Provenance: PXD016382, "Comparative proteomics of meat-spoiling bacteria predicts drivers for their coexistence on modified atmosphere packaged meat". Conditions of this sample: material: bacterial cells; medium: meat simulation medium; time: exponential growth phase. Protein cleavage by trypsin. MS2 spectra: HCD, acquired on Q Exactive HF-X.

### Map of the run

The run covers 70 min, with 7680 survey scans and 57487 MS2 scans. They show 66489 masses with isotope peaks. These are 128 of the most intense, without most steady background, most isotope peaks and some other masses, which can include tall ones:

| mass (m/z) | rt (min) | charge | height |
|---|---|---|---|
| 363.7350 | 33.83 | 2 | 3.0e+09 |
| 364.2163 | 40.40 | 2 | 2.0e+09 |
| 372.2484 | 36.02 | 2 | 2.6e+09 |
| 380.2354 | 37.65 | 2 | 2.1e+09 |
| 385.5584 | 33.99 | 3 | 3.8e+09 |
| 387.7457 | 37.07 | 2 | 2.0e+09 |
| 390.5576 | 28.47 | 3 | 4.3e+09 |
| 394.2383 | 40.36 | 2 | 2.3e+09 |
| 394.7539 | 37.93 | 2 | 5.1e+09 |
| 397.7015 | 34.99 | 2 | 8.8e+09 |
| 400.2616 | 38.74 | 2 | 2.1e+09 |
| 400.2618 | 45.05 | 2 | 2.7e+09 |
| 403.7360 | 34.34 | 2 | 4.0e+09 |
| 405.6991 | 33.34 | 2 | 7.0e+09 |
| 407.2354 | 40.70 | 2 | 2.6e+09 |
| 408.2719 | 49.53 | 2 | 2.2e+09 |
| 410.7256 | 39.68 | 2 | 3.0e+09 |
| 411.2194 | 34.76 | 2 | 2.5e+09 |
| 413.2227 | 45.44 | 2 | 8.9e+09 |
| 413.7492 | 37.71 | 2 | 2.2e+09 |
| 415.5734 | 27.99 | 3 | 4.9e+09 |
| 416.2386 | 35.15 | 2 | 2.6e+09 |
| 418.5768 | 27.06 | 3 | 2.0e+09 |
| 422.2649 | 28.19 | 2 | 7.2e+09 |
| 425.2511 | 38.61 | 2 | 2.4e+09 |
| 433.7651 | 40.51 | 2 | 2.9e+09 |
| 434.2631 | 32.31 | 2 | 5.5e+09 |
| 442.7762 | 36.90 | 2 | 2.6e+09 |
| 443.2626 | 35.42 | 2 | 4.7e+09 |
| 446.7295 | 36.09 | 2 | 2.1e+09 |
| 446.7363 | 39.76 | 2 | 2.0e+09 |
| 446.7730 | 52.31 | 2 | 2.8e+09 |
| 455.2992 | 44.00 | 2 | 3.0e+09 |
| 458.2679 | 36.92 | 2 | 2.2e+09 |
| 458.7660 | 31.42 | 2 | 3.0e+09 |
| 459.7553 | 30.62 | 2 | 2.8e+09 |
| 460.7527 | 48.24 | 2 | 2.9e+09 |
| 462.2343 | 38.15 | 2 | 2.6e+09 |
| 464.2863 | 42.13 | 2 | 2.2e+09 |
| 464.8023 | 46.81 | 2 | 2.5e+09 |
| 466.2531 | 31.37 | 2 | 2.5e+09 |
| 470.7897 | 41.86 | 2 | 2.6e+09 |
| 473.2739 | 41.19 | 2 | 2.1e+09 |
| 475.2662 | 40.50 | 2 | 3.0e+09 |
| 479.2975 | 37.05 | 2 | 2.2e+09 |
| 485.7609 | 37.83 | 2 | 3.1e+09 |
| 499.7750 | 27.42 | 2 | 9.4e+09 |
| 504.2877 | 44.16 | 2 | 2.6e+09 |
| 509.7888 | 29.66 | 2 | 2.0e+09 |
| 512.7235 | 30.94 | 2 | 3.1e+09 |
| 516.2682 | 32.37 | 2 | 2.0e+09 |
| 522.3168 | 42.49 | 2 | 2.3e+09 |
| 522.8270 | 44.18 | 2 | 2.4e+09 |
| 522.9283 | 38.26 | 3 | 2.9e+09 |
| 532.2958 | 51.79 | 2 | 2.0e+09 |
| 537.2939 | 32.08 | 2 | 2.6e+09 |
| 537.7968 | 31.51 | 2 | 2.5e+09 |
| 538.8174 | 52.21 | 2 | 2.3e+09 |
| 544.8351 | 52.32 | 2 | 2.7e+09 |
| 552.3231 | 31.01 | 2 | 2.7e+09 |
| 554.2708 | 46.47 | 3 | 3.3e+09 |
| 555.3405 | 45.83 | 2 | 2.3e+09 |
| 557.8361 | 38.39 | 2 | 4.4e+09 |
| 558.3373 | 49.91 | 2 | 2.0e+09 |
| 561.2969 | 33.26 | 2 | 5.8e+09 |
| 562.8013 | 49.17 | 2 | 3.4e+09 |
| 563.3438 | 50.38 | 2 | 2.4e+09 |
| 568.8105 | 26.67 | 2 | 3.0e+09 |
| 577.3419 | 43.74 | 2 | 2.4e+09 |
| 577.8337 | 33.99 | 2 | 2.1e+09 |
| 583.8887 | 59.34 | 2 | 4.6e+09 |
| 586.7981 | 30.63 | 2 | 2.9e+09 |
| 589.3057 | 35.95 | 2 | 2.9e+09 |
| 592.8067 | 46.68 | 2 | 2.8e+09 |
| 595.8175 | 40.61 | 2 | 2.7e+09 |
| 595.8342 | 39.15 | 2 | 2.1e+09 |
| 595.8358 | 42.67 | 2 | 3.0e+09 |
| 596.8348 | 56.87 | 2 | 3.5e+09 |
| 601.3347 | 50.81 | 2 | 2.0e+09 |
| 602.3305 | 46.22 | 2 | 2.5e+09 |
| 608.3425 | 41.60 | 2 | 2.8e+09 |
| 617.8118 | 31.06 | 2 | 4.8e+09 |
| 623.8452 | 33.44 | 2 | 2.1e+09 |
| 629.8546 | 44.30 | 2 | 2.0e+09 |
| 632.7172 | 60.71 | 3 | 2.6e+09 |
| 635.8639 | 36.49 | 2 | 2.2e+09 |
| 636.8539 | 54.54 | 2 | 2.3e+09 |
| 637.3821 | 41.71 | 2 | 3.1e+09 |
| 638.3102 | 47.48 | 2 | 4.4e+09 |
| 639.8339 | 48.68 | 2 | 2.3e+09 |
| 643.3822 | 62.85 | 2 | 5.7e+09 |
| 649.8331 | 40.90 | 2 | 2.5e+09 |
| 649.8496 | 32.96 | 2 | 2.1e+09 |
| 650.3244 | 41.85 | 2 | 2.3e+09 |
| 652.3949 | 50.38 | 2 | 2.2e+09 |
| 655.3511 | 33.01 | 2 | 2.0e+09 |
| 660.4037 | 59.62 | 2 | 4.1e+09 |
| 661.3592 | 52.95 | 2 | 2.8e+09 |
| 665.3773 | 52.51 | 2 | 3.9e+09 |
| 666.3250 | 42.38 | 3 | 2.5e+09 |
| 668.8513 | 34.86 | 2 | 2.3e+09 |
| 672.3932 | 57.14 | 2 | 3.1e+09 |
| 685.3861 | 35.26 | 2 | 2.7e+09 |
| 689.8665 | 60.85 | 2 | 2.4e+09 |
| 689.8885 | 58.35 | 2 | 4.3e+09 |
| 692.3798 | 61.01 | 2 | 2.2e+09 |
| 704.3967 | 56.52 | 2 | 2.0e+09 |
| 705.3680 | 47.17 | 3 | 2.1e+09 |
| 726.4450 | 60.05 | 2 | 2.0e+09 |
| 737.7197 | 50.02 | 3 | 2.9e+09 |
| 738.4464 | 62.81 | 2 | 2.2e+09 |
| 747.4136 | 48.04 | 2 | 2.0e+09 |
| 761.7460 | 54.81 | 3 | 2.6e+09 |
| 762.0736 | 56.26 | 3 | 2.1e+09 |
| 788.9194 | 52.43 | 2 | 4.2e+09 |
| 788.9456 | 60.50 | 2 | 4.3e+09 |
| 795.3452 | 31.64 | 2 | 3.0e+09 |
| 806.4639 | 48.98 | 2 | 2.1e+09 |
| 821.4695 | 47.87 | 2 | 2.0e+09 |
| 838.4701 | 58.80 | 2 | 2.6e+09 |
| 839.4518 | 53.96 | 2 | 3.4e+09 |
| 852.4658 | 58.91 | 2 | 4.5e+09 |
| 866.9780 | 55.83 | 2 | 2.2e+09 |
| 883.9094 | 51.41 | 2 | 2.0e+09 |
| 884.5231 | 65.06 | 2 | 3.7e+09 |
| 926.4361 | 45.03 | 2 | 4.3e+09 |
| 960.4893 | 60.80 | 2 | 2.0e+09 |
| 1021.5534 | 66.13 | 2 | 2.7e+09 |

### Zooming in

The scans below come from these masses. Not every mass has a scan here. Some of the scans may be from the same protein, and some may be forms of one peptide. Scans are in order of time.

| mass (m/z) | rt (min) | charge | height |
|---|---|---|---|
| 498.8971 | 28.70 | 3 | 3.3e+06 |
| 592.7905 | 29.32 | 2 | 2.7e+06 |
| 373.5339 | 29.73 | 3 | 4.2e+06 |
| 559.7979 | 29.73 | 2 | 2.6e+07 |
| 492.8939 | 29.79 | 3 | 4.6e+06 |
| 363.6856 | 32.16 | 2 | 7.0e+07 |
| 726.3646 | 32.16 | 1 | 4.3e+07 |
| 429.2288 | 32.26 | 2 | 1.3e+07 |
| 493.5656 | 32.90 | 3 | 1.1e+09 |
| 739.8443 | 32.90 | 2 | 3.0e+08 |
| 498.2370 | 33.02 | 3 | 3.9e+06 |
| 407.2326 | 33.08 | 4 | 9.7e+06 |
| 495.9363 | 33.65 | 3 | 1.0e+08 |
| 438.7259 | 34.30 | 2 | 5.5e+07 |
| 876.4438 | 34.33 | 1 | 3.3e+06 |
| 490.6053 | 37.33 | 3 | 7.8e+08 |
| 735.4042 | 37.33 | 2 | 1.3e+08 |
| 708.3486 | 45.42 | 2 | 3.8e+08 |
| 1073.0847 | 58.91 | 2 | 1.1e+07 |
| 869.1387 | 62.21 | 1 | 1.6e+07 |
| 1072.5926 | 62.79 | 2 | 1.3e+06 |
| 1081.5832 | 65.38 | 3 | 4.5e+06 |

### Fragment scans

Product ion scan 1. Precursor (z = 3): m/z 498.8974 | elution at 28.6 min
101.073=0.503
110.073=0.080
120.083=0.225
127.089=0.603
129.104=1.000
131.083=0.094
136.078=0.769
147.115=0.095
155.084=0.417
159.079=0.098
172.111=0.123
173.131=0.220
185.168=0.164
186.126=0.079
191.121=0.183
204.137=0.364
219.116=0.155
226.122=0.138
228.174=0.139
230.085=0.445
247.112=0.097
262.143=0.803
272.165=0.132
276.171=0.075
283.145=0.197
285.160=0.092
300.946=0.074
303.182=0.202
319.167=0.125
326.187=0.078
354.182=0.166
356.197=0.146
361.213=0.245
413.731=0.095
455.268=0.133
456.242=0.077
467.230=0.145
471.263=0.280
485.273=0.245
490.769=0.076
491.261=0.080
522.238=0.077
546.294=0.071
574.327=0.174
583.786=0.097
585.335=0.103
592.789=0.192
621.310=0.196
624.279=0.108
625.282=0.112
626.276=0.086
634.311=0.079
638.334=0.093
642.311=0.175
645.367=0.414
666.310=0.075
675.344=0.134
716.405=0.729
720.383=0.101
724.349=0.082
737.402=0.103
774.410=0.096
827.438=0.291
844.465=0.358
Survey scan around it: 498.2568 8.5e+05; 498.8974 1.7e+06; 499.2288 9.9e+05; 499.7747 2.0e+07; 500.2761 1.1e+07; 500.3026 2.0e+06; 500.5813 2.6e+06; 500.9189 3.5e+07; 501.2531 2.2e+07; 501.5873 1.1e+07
Suggested sequence: YM(ox)GTDHVENIDGK
How sure: very strong
Protein: Chaperone protein DnaK (dnaK, A0A1D2KP24)
Ion assignments:
y1-H2O: 129.104
Y immonium: 136.078
y2: 204.137
y11++: 592.789
y6: 675.344
y3: 319.167
b2-CH4SO: 247.112
y11-H2O++: 583.786
y7: 774.410
y1: 147.115
H immonium: 110.073
y2-H2O: 186.126
y12-CH4SO++: 634.311
y8++: 456.242
y12++: 666.310
y5: 546.294
Likely also present: GPQAANVVKD (2+), giving b2 155.084, y2 262.143, b3 283.145, b4 354.182, y3 361.213, y5 574.327, b7 638.334, y6 645.367, y7 716.405, b8 737.402, y8 844.465

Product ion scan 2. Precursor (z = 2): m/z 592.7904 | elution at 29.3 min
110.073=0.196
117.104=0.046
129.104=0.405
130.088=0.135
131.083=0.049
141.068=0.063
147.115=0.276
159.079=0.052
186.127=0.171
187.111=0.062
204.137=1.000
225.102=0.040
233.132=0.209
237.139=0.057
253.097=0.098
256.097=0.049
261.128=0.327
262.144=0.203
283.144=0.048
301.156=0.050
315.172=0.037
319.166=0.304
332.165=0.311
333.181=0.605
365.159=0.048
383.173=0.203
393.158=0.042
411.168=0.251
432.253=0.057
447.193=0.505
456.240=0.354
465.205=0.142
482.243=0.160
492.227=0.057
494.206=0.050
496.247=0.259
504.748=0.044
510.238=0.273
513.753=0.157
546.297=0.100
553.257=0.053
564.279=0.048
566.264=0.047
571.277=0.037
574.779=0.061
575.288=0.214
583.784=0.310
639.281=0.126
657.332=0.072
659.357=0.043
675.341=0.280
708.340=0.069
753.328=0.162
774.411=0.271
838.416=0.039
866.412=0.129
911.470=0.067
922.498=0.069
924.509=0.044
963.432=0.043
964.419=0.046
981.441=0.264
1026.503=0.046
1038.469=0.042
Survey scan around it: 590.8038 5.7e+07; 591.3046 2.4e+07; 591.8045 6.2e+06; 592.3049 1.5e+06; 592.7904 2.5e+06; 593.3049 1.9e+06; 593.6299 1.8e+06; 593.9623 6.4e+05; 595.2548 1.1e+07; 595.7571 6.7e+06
Relative to scan 1, the neutral mass is about 310.10 Da lighter. Shared peaks include scan 1's y1, y2, y3, y5, y6, y7 and y8++.
Suggested sequence: GTDHVENIDGK
How sure: very strong
Protein: Chaperone protein DnaK (dnaK, A0A1D2KP24)
Ion assignments:
y2: 204.137
y1-H2O: 129.104
y8++: 456.240
parent-H2O++: 583.784
y3: 319.166
y6: 675.341
y1: 147.115
b5: 510.238
y7: 774.411
b9: 981.441
b4: 411.168
a4: 383.173
H immonium: 110.073
y2-H2O: 186.127
b7: 753.328
a5: 482.243
y9++: 513.753
y1-NH3: 130.088
b8: 866.412
b6: 639.281
y5: 546.297
internal DH: 253.097
y6-H2O: 657.332
y8: 911.470
b2-H2O: 141.068
y2-NH3: 187.111
b5-H2O: 492.227
internal HV: 237.139
y4: 432.253
b2: 159.079
y3-H2O: 301.156
a2: 131.083
b3-H2O: 256.097
y10++: 564.279
b9-NH3: 964.419
y9: 1026.503
y9-H2O++: 504.748
b9-H2O: 963.432
b4-H2O: 393.158
b10: 1038.469
internal DH-CO: 225.102
a8: 838.416

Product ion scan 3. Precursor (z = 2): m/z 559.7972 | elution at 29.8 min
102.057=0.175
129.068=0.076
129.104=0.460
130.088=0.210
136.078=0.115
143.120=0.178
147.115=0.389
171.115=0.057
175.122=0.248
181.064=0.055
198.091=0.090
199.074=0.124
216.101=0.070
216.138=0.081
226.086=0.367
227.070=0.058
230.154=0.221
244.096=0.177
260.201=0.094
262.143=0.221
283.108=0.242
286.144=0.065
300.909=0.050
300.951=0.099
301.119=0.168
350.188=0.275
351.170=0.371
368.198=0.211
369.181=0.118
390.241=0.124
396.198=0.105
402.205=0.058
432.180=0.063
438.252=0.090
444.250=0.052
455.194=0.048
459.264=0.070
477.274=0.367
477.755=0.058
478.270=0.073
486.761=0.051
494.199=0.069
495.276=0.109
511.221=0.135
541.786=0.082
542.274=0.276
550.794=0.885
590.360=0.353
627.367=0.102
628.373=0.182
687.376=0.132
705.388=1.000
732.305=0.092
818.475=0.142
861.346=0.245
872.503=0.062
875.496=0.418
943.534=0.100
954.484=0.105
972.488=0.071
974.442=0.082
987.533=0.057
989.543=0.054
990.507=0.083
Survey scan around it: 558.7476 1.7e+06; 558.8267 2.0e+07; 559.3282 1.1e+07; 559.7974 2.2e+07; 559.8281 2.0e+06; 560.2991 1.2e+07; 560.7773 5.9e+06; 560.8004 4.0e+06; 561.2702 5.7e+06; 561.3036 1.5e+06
Suggested sequence: ENGIDLSKDK
How sure: very strong
Protein: Chaperone protein DnaK (dnaK, A0A1D2KP24)
Ion assignments:
y6: 705.388
parent-H2O++: 550.794
y1-H2O: 129.104
y8: 875.496
y1: 147.115
b2-H2O: 226.086
y4: 477.274
y5: 590.360
b3-H2O: 283.108
y2: 262.143
y1-NH3: 130.088
internal GI-CO: 143.120
b2: 244.096
a1: 102.057
b3: 301.119
y7: 818.475
b5-H2O: 511.221
y6-H2O: 687.376
y3: 390.241
y9++: 495.276
b4-H2O: 396.198
y8++: 438.252
internal SK: 216.138
a2: 216.101
y4-H2O: 459.264
internal GID: 286.144
b2-NH3: 227.070
internal GI: 171.115
y9: 989.543
internal DLSK: 444.250
y9-NH3++: 486.761

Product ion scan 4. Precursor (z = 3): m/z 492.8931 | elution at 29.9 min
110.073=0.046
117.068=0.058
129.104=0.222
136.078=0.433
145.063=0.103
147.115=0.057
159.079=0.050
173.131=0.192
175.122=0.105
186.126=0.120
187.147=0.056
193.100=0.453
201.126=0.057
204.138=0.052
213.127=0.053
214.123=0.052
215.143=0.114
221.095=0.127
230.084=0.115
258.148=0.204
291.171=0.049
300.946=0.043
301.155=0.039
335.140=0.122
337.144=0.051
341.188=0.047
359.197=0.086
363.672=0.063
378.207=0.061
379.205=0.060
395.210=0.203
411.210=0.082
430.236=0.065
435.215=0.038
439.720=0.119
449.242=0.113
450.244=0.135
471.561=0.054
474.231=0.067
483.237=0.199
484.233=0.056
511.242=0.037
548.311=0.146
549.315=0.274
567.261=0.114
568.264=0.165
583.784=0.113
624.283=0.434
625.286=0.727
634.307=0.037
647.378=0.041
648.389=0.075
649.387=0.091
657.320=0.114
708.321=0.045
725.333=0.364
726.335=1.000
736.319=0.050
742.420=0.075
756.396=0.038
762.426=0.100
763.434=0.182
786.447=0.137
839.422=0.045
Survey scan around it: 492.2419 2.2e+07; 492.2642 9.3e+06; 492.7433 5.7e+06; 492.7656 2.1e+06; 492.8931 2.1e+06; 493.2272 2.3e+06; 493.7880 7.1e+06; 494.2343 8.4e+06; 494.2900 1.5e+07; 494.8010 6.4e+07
Suggested sequence: YM(ox)GTDHVENID(-h2o)GK
How sure: very weak
Other contenders: YM(ox)GTDHVE(-h2o)NIDGK - very weak
Positional isomers that this scan does not fully resolve.
Protein: Chaperone protein DnaK (dnaK, A0A1D2KP24), if the peptide is right
Ion assignments (first sequence):
Y immonium: 136.078
y1-H2O: 129.104
y2-H2O: 186.126
y6: 657.320
y11++: 583.784
y1: 147.115
parent-CH4SO+++: 471.561
y2: 204.138
H immonium: 110.073
y3: 301.155
y7: 756.396

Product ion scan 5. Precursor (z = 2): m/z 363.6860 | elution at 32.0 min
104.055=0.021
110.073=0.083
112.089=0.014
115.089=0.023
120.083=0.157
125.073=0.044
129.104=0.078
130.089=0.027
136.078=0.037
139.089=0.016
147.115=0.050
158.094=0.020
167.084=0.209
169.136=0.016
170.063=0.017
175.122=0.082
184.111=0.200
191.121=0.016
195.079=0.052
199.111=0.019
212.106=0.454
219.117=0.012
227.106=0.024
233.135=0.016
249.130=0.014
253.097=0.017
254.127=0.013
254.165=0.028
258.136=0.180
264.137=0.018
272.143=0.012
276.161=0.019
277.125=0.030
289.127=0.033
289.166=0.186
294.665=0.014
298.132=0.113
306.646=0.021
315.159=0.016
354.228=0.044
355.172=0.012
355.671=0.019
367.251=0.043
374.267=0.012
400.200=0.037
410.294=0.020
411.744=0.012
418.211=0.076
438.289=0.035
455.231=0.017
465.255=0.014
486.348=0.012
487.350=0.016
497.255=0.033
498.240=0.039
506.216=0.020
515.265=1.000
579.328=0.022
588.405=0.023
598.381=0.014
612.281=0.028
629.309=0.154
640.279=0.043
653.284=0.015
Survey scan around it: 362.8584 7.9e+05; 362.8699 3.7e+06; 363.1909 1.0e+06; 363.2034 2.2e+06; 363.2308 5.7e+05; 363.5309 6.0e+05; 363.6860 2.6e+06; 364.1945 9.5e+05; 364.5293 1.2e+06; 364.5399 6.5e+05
Suggested sequence: PNPEGGR
How sure: very strong
Protein: Chaperone protein DnaK (dnaK, A0A1D2KP24)
Ion assignments:
y5: 515.265
b2: 212.106
a2: 184.111
y3: 289.166
y5++: 258.136
y6: 629.309
y1: 175.122
y4: 418.211
b2-NH3: 195.079
y5-NH3: 498.240
y4-H2O: 400.200
y5-H2O: 497.255
y6-NH3: 612.281
internal PE: 227.106
y6-NH3++: 306.646
y1-NH3: 158.094
internal PE-CO: 199.111
y6++: 315.159
R-NH3 immonium: 112.089
y5-H2O++: 249.130
y3-NH3: 272.143
parent-NH3++: 355.172

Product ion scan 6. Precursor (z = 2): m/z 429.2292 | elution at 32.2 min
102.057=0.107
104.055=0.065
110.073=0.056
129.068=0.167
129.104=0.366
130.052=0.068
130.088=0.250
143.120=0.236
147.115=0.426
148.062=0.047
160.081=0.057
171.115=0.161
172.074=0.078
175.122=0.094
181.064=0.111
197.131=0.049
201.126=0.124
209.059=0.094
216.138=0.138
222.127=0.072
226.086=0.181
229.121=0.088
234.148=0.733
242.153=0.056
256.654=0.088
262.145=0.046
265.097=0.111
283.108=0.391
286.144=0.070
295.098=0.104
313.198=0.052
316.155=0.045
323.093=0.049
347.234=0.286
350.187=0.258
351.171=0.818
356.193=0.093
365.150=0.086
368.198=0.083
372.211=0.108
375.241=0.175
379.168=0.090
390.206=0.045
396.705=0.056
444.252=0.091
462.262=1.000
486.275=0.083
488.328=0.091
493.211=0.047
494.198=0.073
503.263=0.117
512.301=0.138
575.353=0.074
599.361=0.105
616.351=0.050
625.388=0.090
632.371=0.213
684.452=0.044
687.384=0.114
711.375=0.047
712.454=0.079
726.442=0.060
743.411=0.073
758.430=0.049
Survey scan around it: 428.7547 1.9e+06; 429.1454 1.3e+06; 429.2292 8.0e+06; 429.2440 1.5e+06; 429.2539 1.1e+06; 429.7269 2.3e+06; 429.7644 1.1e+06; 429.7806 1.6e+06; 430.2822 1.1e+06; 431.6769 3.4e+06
Suggested sequence: (pyro)-ENGIDLSK
How sure: moderate
Protein: Chaperone protein DnaK (dnaK, A0A1D2KP24), if the peptide is right
Ion assignments:
y4: 462.262
y2: 234.148
y1: 147.115
b3: 283.108
y1-H2O: 129.104
y3: 347.234
y1-NH3: 130.088
internal GI-CO: 143.120
y6: 632.371
b2: 226.086
internal GI: 171.115
y2-H2O: 216.138
internal LS: 201.126
b3-H2O: 265.097
E immonium: 102.057
b2-NH3: 209.059
y4-H2O: 444.252
b4-NH3: 379.168
internal ID: 229.121
internal NG: 172.074
y5: 575.353
b5-NH3: 494.198
internal GID: 286.144
b5-H2O: 493.211
internal DLS: 316.155

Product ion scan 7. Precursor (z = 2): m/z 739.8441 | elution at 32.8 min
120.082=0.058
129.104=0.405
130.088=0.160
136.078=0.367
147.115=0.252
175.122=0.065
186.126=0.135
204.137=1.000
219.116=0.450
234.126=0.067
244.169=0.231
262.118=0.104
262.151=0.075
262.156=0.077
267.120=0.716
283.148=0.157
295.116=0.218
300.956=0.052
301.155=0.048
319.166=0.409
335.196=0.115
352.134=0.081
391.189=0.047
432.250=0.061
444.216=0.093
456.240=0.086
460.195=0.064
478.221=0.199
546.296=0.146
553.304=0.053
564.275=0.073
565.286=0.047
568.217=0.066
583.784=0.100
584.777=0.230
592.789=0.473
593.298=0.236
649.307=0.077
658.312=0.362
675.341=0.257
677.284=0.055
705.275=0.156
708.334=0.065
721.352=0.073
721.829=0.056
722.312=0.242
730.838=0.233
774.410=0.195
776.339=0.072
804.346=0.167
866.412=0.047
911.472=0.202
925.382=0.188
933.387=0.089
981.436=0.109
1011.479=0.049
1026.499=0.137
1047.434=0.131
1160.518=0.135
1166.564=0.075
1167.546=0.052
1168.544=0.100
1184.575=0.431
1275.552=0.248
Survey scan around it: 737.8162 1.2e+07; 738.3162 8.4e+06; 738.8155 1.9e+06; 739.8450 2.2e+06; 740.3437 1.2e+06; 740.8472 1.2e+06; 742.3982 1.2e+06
Relative to scan 1, this peptide measures about 16.00 Da lighter. Recurring here: scan 1's y1, y2, y3, y5, y6, y7, y8++ and y11++. Shifted by that mass, divided by the ion's charge: that scan's y12++ to 658.312.
Suggested sequence: YMGTDHVENIDGK
How sure: very strong
Protein: Chaperone protein DnaK (dnaK, A0A1D2KP24)
Ion assignments:
y2: 204.137
a2: 267.120
y11++: 592.789
y11: 1184.575
y3: 319.166
y1-H2O: 129.104
Y immonium: 136.078
y12++: 658.312
y6: 675.341
y1: 147.115
b11: 1275.552
parent-H2O++: 730.838
b2: 295.116
y8: 911.472
y7: 774.410
b7: 804.346
y1-NH3: 130.088
b6: 705.275
y5: 546.296
y9: 1026.499
b10: 1160.518
y2-H2O: 186.126
b9: 1047.434
y11-H2O++: 583.784
b8: 933.387
y8++: 456.240
b3: 352.134
y12-H2O++: 649.307
y11-H2O: 1166.564
y10++: 564.275
b5: 568.217
y4: 432.250
a6: 677.284
y11-NH3: 1167.546
y3-H2O: 301.155

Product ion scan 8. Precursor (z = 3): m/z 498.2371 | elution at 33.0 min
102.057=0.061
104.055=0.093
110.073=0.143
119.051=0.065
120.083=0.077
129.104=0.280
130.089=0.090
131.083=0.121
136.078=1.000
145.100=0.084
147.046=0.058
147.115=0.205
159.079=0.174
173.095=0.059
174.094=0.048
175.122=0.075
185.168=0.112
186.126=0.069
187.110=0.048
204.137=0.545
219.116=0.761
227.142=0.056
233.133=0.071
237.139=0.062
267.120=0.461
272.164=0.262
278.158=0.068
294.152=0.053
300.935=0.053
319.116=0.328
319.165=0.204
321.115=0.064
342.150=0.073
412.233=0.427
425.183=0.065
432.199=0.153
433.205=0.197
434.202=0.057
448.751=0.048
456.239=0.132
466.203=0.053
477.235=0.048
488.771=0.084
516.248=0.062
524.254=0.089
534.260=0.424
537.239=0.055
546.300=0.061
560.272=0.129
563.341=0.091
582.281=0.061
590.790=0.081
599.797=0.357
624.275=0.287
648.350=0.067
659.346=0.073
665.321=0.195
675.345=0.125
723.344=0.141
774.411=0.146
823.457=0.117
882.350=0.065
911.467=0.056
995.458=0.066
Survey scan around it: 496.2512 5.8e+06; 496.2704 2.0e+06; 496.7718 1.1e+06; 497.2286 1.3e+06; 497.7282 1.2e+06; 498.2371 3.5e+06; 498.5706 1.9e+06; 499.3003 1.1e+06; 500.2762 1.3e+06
Suggested sequence: unidentified

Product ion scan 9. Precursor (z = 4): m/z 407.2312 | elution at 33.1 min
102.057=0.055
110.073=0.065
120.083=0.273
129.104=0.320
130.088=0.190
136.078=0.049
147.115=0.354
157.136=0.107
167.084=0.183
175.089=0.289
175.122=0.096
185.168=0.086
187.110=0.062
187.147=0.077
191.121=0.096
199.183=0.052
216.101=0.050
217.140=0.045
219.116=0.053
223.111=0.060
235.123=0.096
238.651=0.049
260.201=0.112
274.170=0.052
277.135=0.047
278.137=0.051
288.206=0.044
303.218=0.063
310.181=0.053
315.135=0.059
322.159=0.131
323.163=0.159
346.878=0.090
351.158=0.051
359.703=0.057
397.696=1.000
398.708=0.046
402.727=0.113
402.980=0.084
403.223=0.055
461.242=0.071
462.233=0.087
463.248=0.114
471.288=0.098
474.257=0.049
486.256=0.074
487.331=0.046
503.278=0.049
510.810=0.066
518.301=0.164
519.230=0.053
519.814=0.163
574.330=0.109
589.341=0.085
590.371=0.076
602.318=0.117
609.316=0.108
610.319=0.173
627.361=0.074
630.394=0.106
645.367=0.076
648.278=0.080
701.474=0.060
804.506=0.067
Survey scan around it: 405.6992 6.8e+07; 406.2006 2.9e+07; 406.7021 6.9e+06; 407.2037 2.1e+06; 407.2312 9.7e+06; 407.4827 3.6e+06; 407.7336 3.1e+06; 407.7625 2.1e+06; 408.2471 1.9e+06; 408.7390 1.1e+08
Suggested sequence: QMITNPHTISSIKR
How sure: strong
Protein: Chaperone protein DnaK (dnaK, A0A1D2KP24)
Ion assignments:
y9++: 519.814
parent-H2O++++: 402.727
y8++: 471.288
y1: 175.122
y9+++: 346.878
b8++: 462.233
parent-H2O++++ isotope: 402.980
y5: 590.371
y11++: 627.361
y7: 804.506
y9-H2O++: 510.810
H immonium: 110.073
y2: 303.218

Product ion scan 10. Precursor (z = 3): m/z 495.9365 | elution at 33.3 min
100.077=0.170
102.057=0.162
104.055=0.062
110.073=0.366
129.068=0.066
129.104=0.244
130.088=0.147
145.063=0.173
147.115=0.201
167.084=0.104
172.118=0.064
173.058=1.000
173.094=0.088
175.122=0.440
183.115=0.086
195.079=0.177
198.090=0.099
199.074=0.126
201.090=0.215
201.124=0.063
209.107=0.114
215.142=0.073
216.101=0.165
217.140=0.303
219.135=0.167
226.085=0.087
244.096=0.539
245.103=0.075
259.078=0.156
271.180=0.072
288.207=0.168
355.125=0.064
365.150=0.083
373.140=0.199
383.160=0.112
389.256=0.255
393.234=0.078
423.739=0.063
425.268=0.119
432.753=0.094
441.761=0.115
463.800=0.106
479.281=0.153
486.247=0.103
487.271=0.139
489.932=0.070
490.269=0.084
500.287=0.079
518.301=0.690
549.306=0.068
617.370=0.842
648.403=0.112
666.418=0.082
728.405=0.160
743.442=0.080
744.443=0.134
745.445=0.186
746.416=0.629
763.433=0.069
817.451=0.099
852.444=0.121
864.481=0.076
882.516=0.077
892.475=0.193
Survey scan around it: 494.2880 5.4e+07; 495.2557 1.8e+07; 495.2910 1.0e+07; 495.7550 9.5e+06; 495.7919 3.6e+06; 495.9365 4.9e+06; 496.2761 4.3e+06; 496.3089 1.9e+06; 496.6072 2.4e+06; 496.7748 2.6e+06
Suggested sequence: QM(ox)ITNPHTISSIK
How sure: strong
Protein: Chaperone protein DnaK (dnaK, A0A1D2KP24)
Ion assignments:
H immonium: 110.073
y1-H2O: 129.104
y1: 147.115
b2-NH3: 259.078
y1-NH3: 130.088
y8++: 441.761
y6: 648.403
y8-H2O++: 432.753
y9-NH3++: 490.269
y7++: 393.234
y8: 882.516
parent-H2O+++: 489.932
y10++: 549.306
M immonium: 104.055

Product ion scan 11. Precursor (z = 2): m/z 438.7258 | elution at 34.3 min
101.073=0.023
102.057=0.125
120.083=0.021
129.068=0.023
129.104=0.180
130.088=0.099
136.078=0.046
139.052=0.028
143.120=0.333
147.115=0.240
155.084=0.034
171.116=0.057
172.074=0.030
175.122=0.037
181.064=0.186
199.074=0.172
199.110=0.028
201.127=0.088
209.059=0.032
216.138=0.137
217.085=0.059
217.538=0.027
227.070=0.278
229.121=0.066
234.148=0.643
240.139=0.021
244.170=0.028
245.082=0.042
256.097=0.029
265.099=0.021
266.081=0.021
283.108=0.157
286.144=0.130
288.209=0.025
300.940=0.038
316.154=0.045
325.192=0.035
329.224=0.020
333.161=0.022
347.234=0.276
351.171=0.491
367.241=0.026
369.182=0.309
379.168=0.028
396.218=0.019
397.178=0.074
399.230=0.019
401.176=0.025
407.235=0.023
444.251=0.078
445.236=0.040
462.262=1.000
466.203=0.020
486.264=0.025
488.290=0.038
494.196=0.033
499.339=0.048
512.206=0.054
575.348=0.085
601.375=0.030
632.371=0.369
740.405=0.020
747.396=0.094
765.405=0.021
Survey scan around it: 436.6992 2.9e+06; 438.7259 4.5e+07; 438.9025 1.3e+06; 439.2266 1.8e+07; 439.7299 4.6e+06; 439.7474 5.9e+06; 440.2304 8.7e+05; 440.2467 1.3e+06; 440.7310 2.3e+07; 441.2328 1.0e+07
Suggested sequence: EN(deam)GIDLSK
How sure: very strong
Protein: Chaperone protein DnaK (dnaK, A0A1D2KP24)
Ion assignments:
y4: 462.262
y2: 234.148
y6: 632.371
internal GI-CO: 143.120
b2-H2O: 227.070
y3: 347.234
y1: 147.115
y1-H2O: 129.104
y2-H2O: 216.138
internal N(deam)GI: 286.144
a1: 102.057
y1-NH3: 130.088
y7: 747.396
internal LS: 201.127
y5: 575.348
y4-H2O: 444.251
b4-H2O: 397.178
internal ID: 229.121
a2: 217.085
internal GI: 171.116
b5-H2O: 512.206
internal DLS: 316.154
b2: 245.082
y4-NH3: 445.236
y3-H2O: 329.224
internal GIDL: 399.230

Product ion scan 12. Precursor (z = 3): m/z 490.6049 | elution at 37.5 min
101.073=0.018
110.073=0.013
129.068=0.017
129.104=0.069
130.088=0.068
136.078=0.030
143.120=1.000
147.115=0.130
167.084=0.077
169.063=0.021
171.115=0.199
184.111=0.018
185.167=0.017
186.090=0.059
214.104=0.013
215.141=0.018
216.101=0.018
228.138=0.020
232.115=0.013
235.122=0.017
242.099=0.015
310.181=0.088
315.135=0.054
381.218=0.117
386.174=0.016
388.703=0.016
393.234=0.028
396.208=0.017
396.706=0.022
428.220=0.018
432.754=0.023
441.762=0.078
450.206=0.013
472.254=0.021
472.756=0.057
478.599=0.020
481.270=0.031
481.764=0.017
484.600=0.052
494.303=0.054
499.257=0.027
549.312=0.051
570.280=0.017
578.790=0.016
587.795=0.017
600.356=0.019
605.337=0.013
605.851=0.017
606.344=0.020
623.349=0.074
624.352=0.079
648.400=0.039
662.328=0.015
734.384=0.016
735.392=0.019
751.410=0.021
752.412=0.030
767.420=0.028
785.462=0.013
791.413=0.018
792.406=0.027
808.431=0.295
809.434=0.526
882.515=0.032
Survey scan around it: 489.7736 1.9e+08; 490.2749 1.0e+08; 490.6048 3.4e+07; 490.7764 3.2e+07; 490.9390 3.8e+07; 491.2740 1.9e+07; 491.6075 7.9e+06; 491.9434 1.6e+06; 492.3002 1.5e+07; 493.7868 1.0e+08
Relative to scan 10, the neutral mass is about 15.99 Da lighter. Shared peaks include that scan's y1, y6, y7++, y8, y8++ and y10++.
Suggested sequence: QMITNPHTISSIK
How sure: very strong
Protein: Chaperone protein DnaK (dnaK, A0A1D2KP24)
Ion assignments:
y1: 147.115
y8++: 441.762
y1-H2O: 129.104
y1-NH3: 130.088
parent-H2O+++: 484.600
y10++: 549.312
y6: 648.400
y8: 882.515
y7++: 393.234
y8-H2O++: 432.754
a1: 101.073
b5-H2O: 570.280
y11++: 605.851
b2-H2O: 242.099
y7: 785.462
a2: 232.115
H immonium: 110.073

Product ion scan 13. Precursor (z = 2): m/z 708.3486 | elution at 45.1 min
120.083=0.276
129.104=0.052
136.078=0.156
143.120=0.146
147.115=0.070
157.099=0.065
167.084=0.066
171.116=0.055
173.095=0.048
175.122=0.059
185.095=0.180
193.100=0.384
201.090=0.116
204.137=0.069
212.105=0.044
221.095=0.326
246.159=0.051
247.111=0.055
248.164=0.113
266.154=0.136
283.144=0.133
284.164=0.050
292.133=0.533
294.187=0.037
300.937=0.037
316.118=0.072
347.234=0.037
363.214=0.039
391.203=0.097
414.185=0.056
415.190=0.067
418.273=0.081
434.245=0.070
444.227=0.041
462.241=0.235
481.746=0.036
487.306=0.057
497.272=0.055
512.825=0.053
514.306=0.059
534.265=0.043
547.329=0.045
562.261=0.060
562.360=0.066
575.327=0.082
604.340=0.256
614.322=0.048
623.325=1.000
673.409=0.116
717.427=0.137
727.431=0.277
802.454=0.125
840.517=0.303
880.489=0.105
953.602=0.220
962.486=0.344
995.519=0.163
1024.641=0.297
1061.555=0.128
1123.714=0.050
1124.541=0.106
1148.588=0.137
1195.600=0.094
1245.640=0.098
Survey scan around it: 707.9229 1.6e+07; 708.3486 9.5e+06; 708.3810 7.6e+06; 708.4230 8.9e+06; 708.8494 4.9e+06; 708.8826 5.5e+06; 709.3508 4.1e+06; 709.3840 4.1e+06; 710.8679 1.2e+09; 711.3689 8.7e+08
Suggested sequence: GYAEDYLGEAVTK
How sure: very strong
Protein: Chaperone protein DnaK (dnaK, A0A1D2KP24)
Ion assignments:
b3: 292.133
a2: 193.100
b2: 221.095
y6: 604.340
y9: 995.519
Y immonium: 136.078
y7: 717.427
y2: 248.164
y8: 880.489
y11: 1195.600
y4: 418.273
internal AED: 316.118
y1: 147.115
y1-H2O: 129.104
y3: 347.234
Likely also present: SGFVAIIGRPNVGK (2+), giving y2 204.137, b4 391.203, b5 462.241, y5 514.306, b6 575.327, y7 727.431, y8 840.517, y9 953.602, y10 1024.641, y11 1123.714

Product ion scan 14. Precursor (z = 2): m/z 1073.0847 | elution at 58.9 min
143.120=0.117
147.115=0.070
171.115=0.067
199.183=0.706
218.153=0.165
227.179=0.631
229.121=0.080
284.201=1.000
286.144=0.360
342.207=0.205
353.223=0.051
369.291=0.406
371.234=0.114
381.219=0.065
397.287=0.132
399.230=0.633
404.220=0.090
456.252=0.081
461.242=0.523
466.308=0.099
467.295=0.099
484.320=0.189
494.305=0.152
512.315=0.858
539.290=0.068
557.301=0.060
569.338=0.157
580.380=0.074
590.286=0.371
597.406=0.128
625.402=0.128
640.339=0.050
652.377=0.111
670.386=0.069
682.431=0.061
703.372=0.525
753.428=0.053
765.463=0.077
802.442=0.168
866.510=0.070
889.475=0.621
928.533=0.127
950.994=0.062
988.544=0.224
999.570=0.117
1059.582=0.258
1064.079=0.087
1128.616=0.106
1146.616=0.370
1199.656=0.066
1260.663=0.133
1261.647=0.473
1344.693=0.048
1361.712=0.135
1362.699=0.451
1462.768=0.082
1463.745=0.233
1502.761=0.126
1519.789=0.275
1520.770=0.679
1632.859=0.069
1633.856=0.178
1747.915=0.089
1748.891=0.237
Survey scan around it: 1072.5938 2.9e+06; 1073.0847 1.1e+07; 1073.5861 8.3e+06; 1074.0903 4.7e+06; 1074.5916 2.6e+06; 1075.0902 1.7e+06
Suggested sequence: IIGIDLGTTN(deam)SAVSVLEGGEAK
How sure: very strong
Protein: Chaperone protein DnaK (dnaK, A0A1D2KP24)
Ion assignments:
b3: 284.201
b5: 512.315
a2: 199.183
y16: 1520.770
internal IGID: 399.230
b2: 227.179
y9: 889.475
y7: 703.372
y5: 461.242
y13: 1261.647
y14: 1362.699
a4: 369.291
y6: 590.286
y12: 1146.616
internal GID: 286.144
y11: 1059.582
y18: 1748.891
y15: 1463.745
y10: 988.544
internal IDL: 342.207
a5: 484.320
y17: 1633.856
y8: 802.442
y2: 218.153
b5-H2O: 494.305
b4: 397.287
b6: 625.402
a6: 597.406
y16-H2O: 1502.761
internal IG-CO: 143.120
y12-H2O: 1128.616
y4: 404.220
parent-H2O++: 1064.079
internal ID: 229.121
b8-H2O: 765.463
b9-H2O: 866.510
y1: 147.115
internal IG: 171.115
y20-H2O++: 950.994
y14-H2O: 1344.693

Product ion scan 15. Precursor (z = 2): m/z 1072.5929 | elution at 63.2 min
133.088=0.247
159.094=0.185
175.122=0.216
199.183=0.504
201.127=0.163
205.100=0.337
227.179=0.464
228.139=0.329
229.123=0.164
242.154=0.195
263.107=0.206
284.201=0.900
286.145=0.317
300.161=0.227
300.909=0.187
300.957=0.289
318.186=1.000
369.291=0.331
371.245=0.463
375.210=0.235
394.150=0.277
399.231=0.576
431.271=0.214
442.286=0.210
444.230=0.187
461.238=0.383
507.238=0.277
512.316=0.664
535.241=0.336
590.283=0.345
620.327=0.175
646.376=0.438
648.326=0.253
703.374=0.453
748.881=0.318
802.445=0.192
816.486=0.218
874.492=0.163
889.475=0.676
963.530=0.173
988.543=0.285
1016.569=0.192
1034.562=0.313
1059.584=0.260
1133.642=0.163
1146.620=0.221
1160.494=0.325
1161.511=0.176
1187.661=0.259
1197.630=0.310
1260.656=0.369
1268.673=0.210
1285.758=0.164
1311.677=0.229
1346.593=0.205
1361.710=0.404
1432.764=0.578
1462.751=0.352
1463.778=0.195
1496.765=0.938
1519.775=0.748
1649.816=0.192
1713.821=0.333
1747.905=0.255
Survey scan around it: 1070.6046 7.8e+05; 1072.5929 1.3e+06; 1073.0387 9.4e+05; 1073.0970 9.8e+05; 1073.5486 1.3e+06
Relative to scan 14, this peptide measures about 0.98 Da lighter. Recurring here: that scan's y5, y6, y7, y8, y9, y10, y11 and y12. Moved by the same mass: scan 14's y13 to 1260.656, y14 to 1361.710, y15 to 1462.751, y16 to 1519.775, y18 to 1747.905.
Suggested sequence: IIGIDLGTTNSAVSVLEGGEAK
How sure: very strong
Protein: Chaperone protein DnaK (dnaK, A0A1D2KP24)
Ion assignments:
b3: 284.201
y16: 1519.775
y9: 889.475
b5: 512.316
internal IGID: 399.231
a2: 199.183
b2: 227.179
y7: 703.374
y14: 1361.710
y5: 461.238
y13: 1260.656
y15: 1462.751
y6: 590.283
internal GID: 286.145
y10: 988.543
y11: 1059.584
y18: 1747.905
internal LEG: 300.161
y12: 1146.620
y8: 802.445
y2-NH3: 201.127
Likely also present: GFIIGC(cam)PMAYAM(ox)GIGFAPVR (2+), giving y1 175.122, b2 205.100, b3 318.186, y3 371.245, b4 431.271, y4 442.286, y6 646.376, b6 648.326, y8 816.486, y10 1034.562, y11 1197.630, y14 1496.765, y16 1713.821

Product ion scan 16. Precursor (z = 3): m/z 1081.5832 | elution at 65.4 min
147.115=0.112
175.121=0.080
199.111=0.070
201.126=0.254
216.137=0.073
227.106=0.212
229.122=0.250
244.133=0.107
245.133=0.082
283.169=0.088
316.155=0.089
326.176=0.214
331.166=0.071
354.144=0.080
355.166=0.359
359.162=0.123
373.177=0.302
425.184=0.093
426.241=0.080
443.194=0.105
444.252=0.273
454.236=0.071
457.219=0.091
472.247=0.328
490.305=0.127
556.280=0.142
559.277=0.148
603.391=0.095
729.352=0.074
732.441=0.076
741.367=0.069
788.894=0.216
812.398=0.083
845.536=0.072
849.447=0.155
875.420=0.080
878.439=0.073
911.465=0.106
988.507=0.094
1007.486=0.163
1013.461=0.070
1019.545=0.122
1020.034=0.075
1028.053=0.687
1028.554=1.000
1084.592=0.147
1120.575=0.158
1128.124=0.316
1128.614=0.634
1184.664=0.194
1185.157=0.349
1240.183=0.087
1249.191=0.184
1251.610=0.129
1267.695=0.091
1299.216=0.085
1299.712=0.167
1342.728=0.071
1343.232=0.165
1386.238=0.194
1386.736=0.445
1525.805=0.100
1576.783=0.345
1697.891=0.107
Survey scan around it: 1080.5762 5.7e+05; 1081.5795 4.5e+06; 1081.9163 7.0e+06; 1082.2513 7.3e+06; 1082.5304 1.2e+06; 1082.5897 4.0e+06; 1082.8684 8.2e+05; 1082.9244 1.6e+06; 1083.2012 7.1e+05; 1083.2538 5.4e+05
Suggested sequence: DLSGVSSTQISLPFITAGSNGPMHLEITLTR
How sure: very strong
Protein: Chaperone protein DnaK (dnaK, A0A1D2KP24)
Ion assignments:
y19++ isotope: 1028.554
y19++: 1028.053
y26++ isotope: 1386.736
b4-H2O: 355.166
y22++ isotope: 1185.157
b5: 472.247
b4: 373.177
a5: 444.252
a2: 201.126
b2: 229.122
y26++: 1386.238
y22++: 1184.664
y24++ isotope: 1299.712
y25++ isotope: 1343.232
y16++: 849.447
b6: 559.277
y20++: 1084.592
y4: 490.305
y19-NH3++: 1019.545
internal SGV: 244.133
y16: 1697.891
y14: 1525.805
y5: 603.391
b10: 988.507
y11: 1267.695
b3: 316.155
y23-NH3++: 1240.183
y24++: 1299.216
y1: 175.121
b9: 875.420
y6: 732.441
b8-H2O: 729.352
y25++: 1342.728
b5-H2O: 454.236
internal SGVS: 331.166

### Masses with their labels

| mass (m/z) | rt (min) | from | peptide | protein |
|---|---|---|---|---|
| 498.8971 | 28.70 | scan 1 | YM(ox)GTDHVENIDGK | dnaK |
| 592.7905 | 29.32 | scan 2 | GTDHVENIDGK | dnaK |
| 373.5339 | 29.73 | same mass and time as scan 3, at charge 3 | ENGIDLSKDK | dnaK |
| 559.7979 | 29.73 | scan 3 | ENGIDLSKDK | dnaK |
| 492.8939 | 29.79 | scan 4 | YM(ox)GTDHVENID(-h2o)GK (only a guess) | dnaK, if the peptide is right |
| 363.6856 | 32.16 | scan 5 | PNPEGGR | dnaK |
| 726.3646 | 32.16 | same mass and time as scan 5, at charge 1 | PNPEGGR | dnaK |
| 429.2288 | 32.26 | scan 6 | (pyro)-ENGIDLSK (uncertain) | dnaK, if the peptide is right |
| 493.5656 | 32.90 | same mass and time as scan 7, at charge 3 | YMGTDHVENIDGK | dnaK |
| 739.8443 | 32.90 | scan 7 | YMGTDHVENIDGK | dnaK |
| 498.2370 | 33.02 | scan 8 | unknown | - |
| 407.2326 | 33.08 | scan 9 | QMITNPHTISSIKR | dnaK |
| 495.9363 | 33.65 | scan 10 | QM(ox)ITNPHTISSIK | dnaK |
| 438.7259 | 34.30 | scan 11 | EN(deam)GIDLSK | dnaK |
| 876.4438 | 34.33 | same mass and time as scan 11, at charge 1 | EN(deam)GIDLSK | dnaK |
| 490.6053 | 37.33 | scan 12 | QMITNPHTISSIK | dnaK |
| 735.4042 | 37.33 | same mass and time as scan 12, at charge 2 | QMITNPHTISSIK | dnaK |
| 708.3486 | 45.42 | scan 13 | GYAEDYLGEAVTK | dnaK |
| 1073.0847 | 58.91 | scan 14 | IIGIDLGTTN(deam)SAVSVLEGGEAK | dnaK |
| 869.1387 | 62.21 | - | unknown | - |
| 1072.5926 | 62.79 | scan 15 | IIGIDLGTTNSAVSVLEGGEAK | dnaK |
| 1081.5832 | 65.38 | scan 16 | DLSGVSSTQISLPFITAGSNGPMHLEITLTR | dnaK |

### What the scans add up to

- Scans 1, 2, 3, 5, 7, 9, 10, 11, 12, 13, 14, 15 and 16: 10 peptides of Chaperone protein DnaK (dnaK, A0A1D2KP24). These scans cover residues 4-25, 28-34, 56-82, 99-111, 217-226 and 242-272 of its 612 residues. Scans 4 and 6 may belong here too.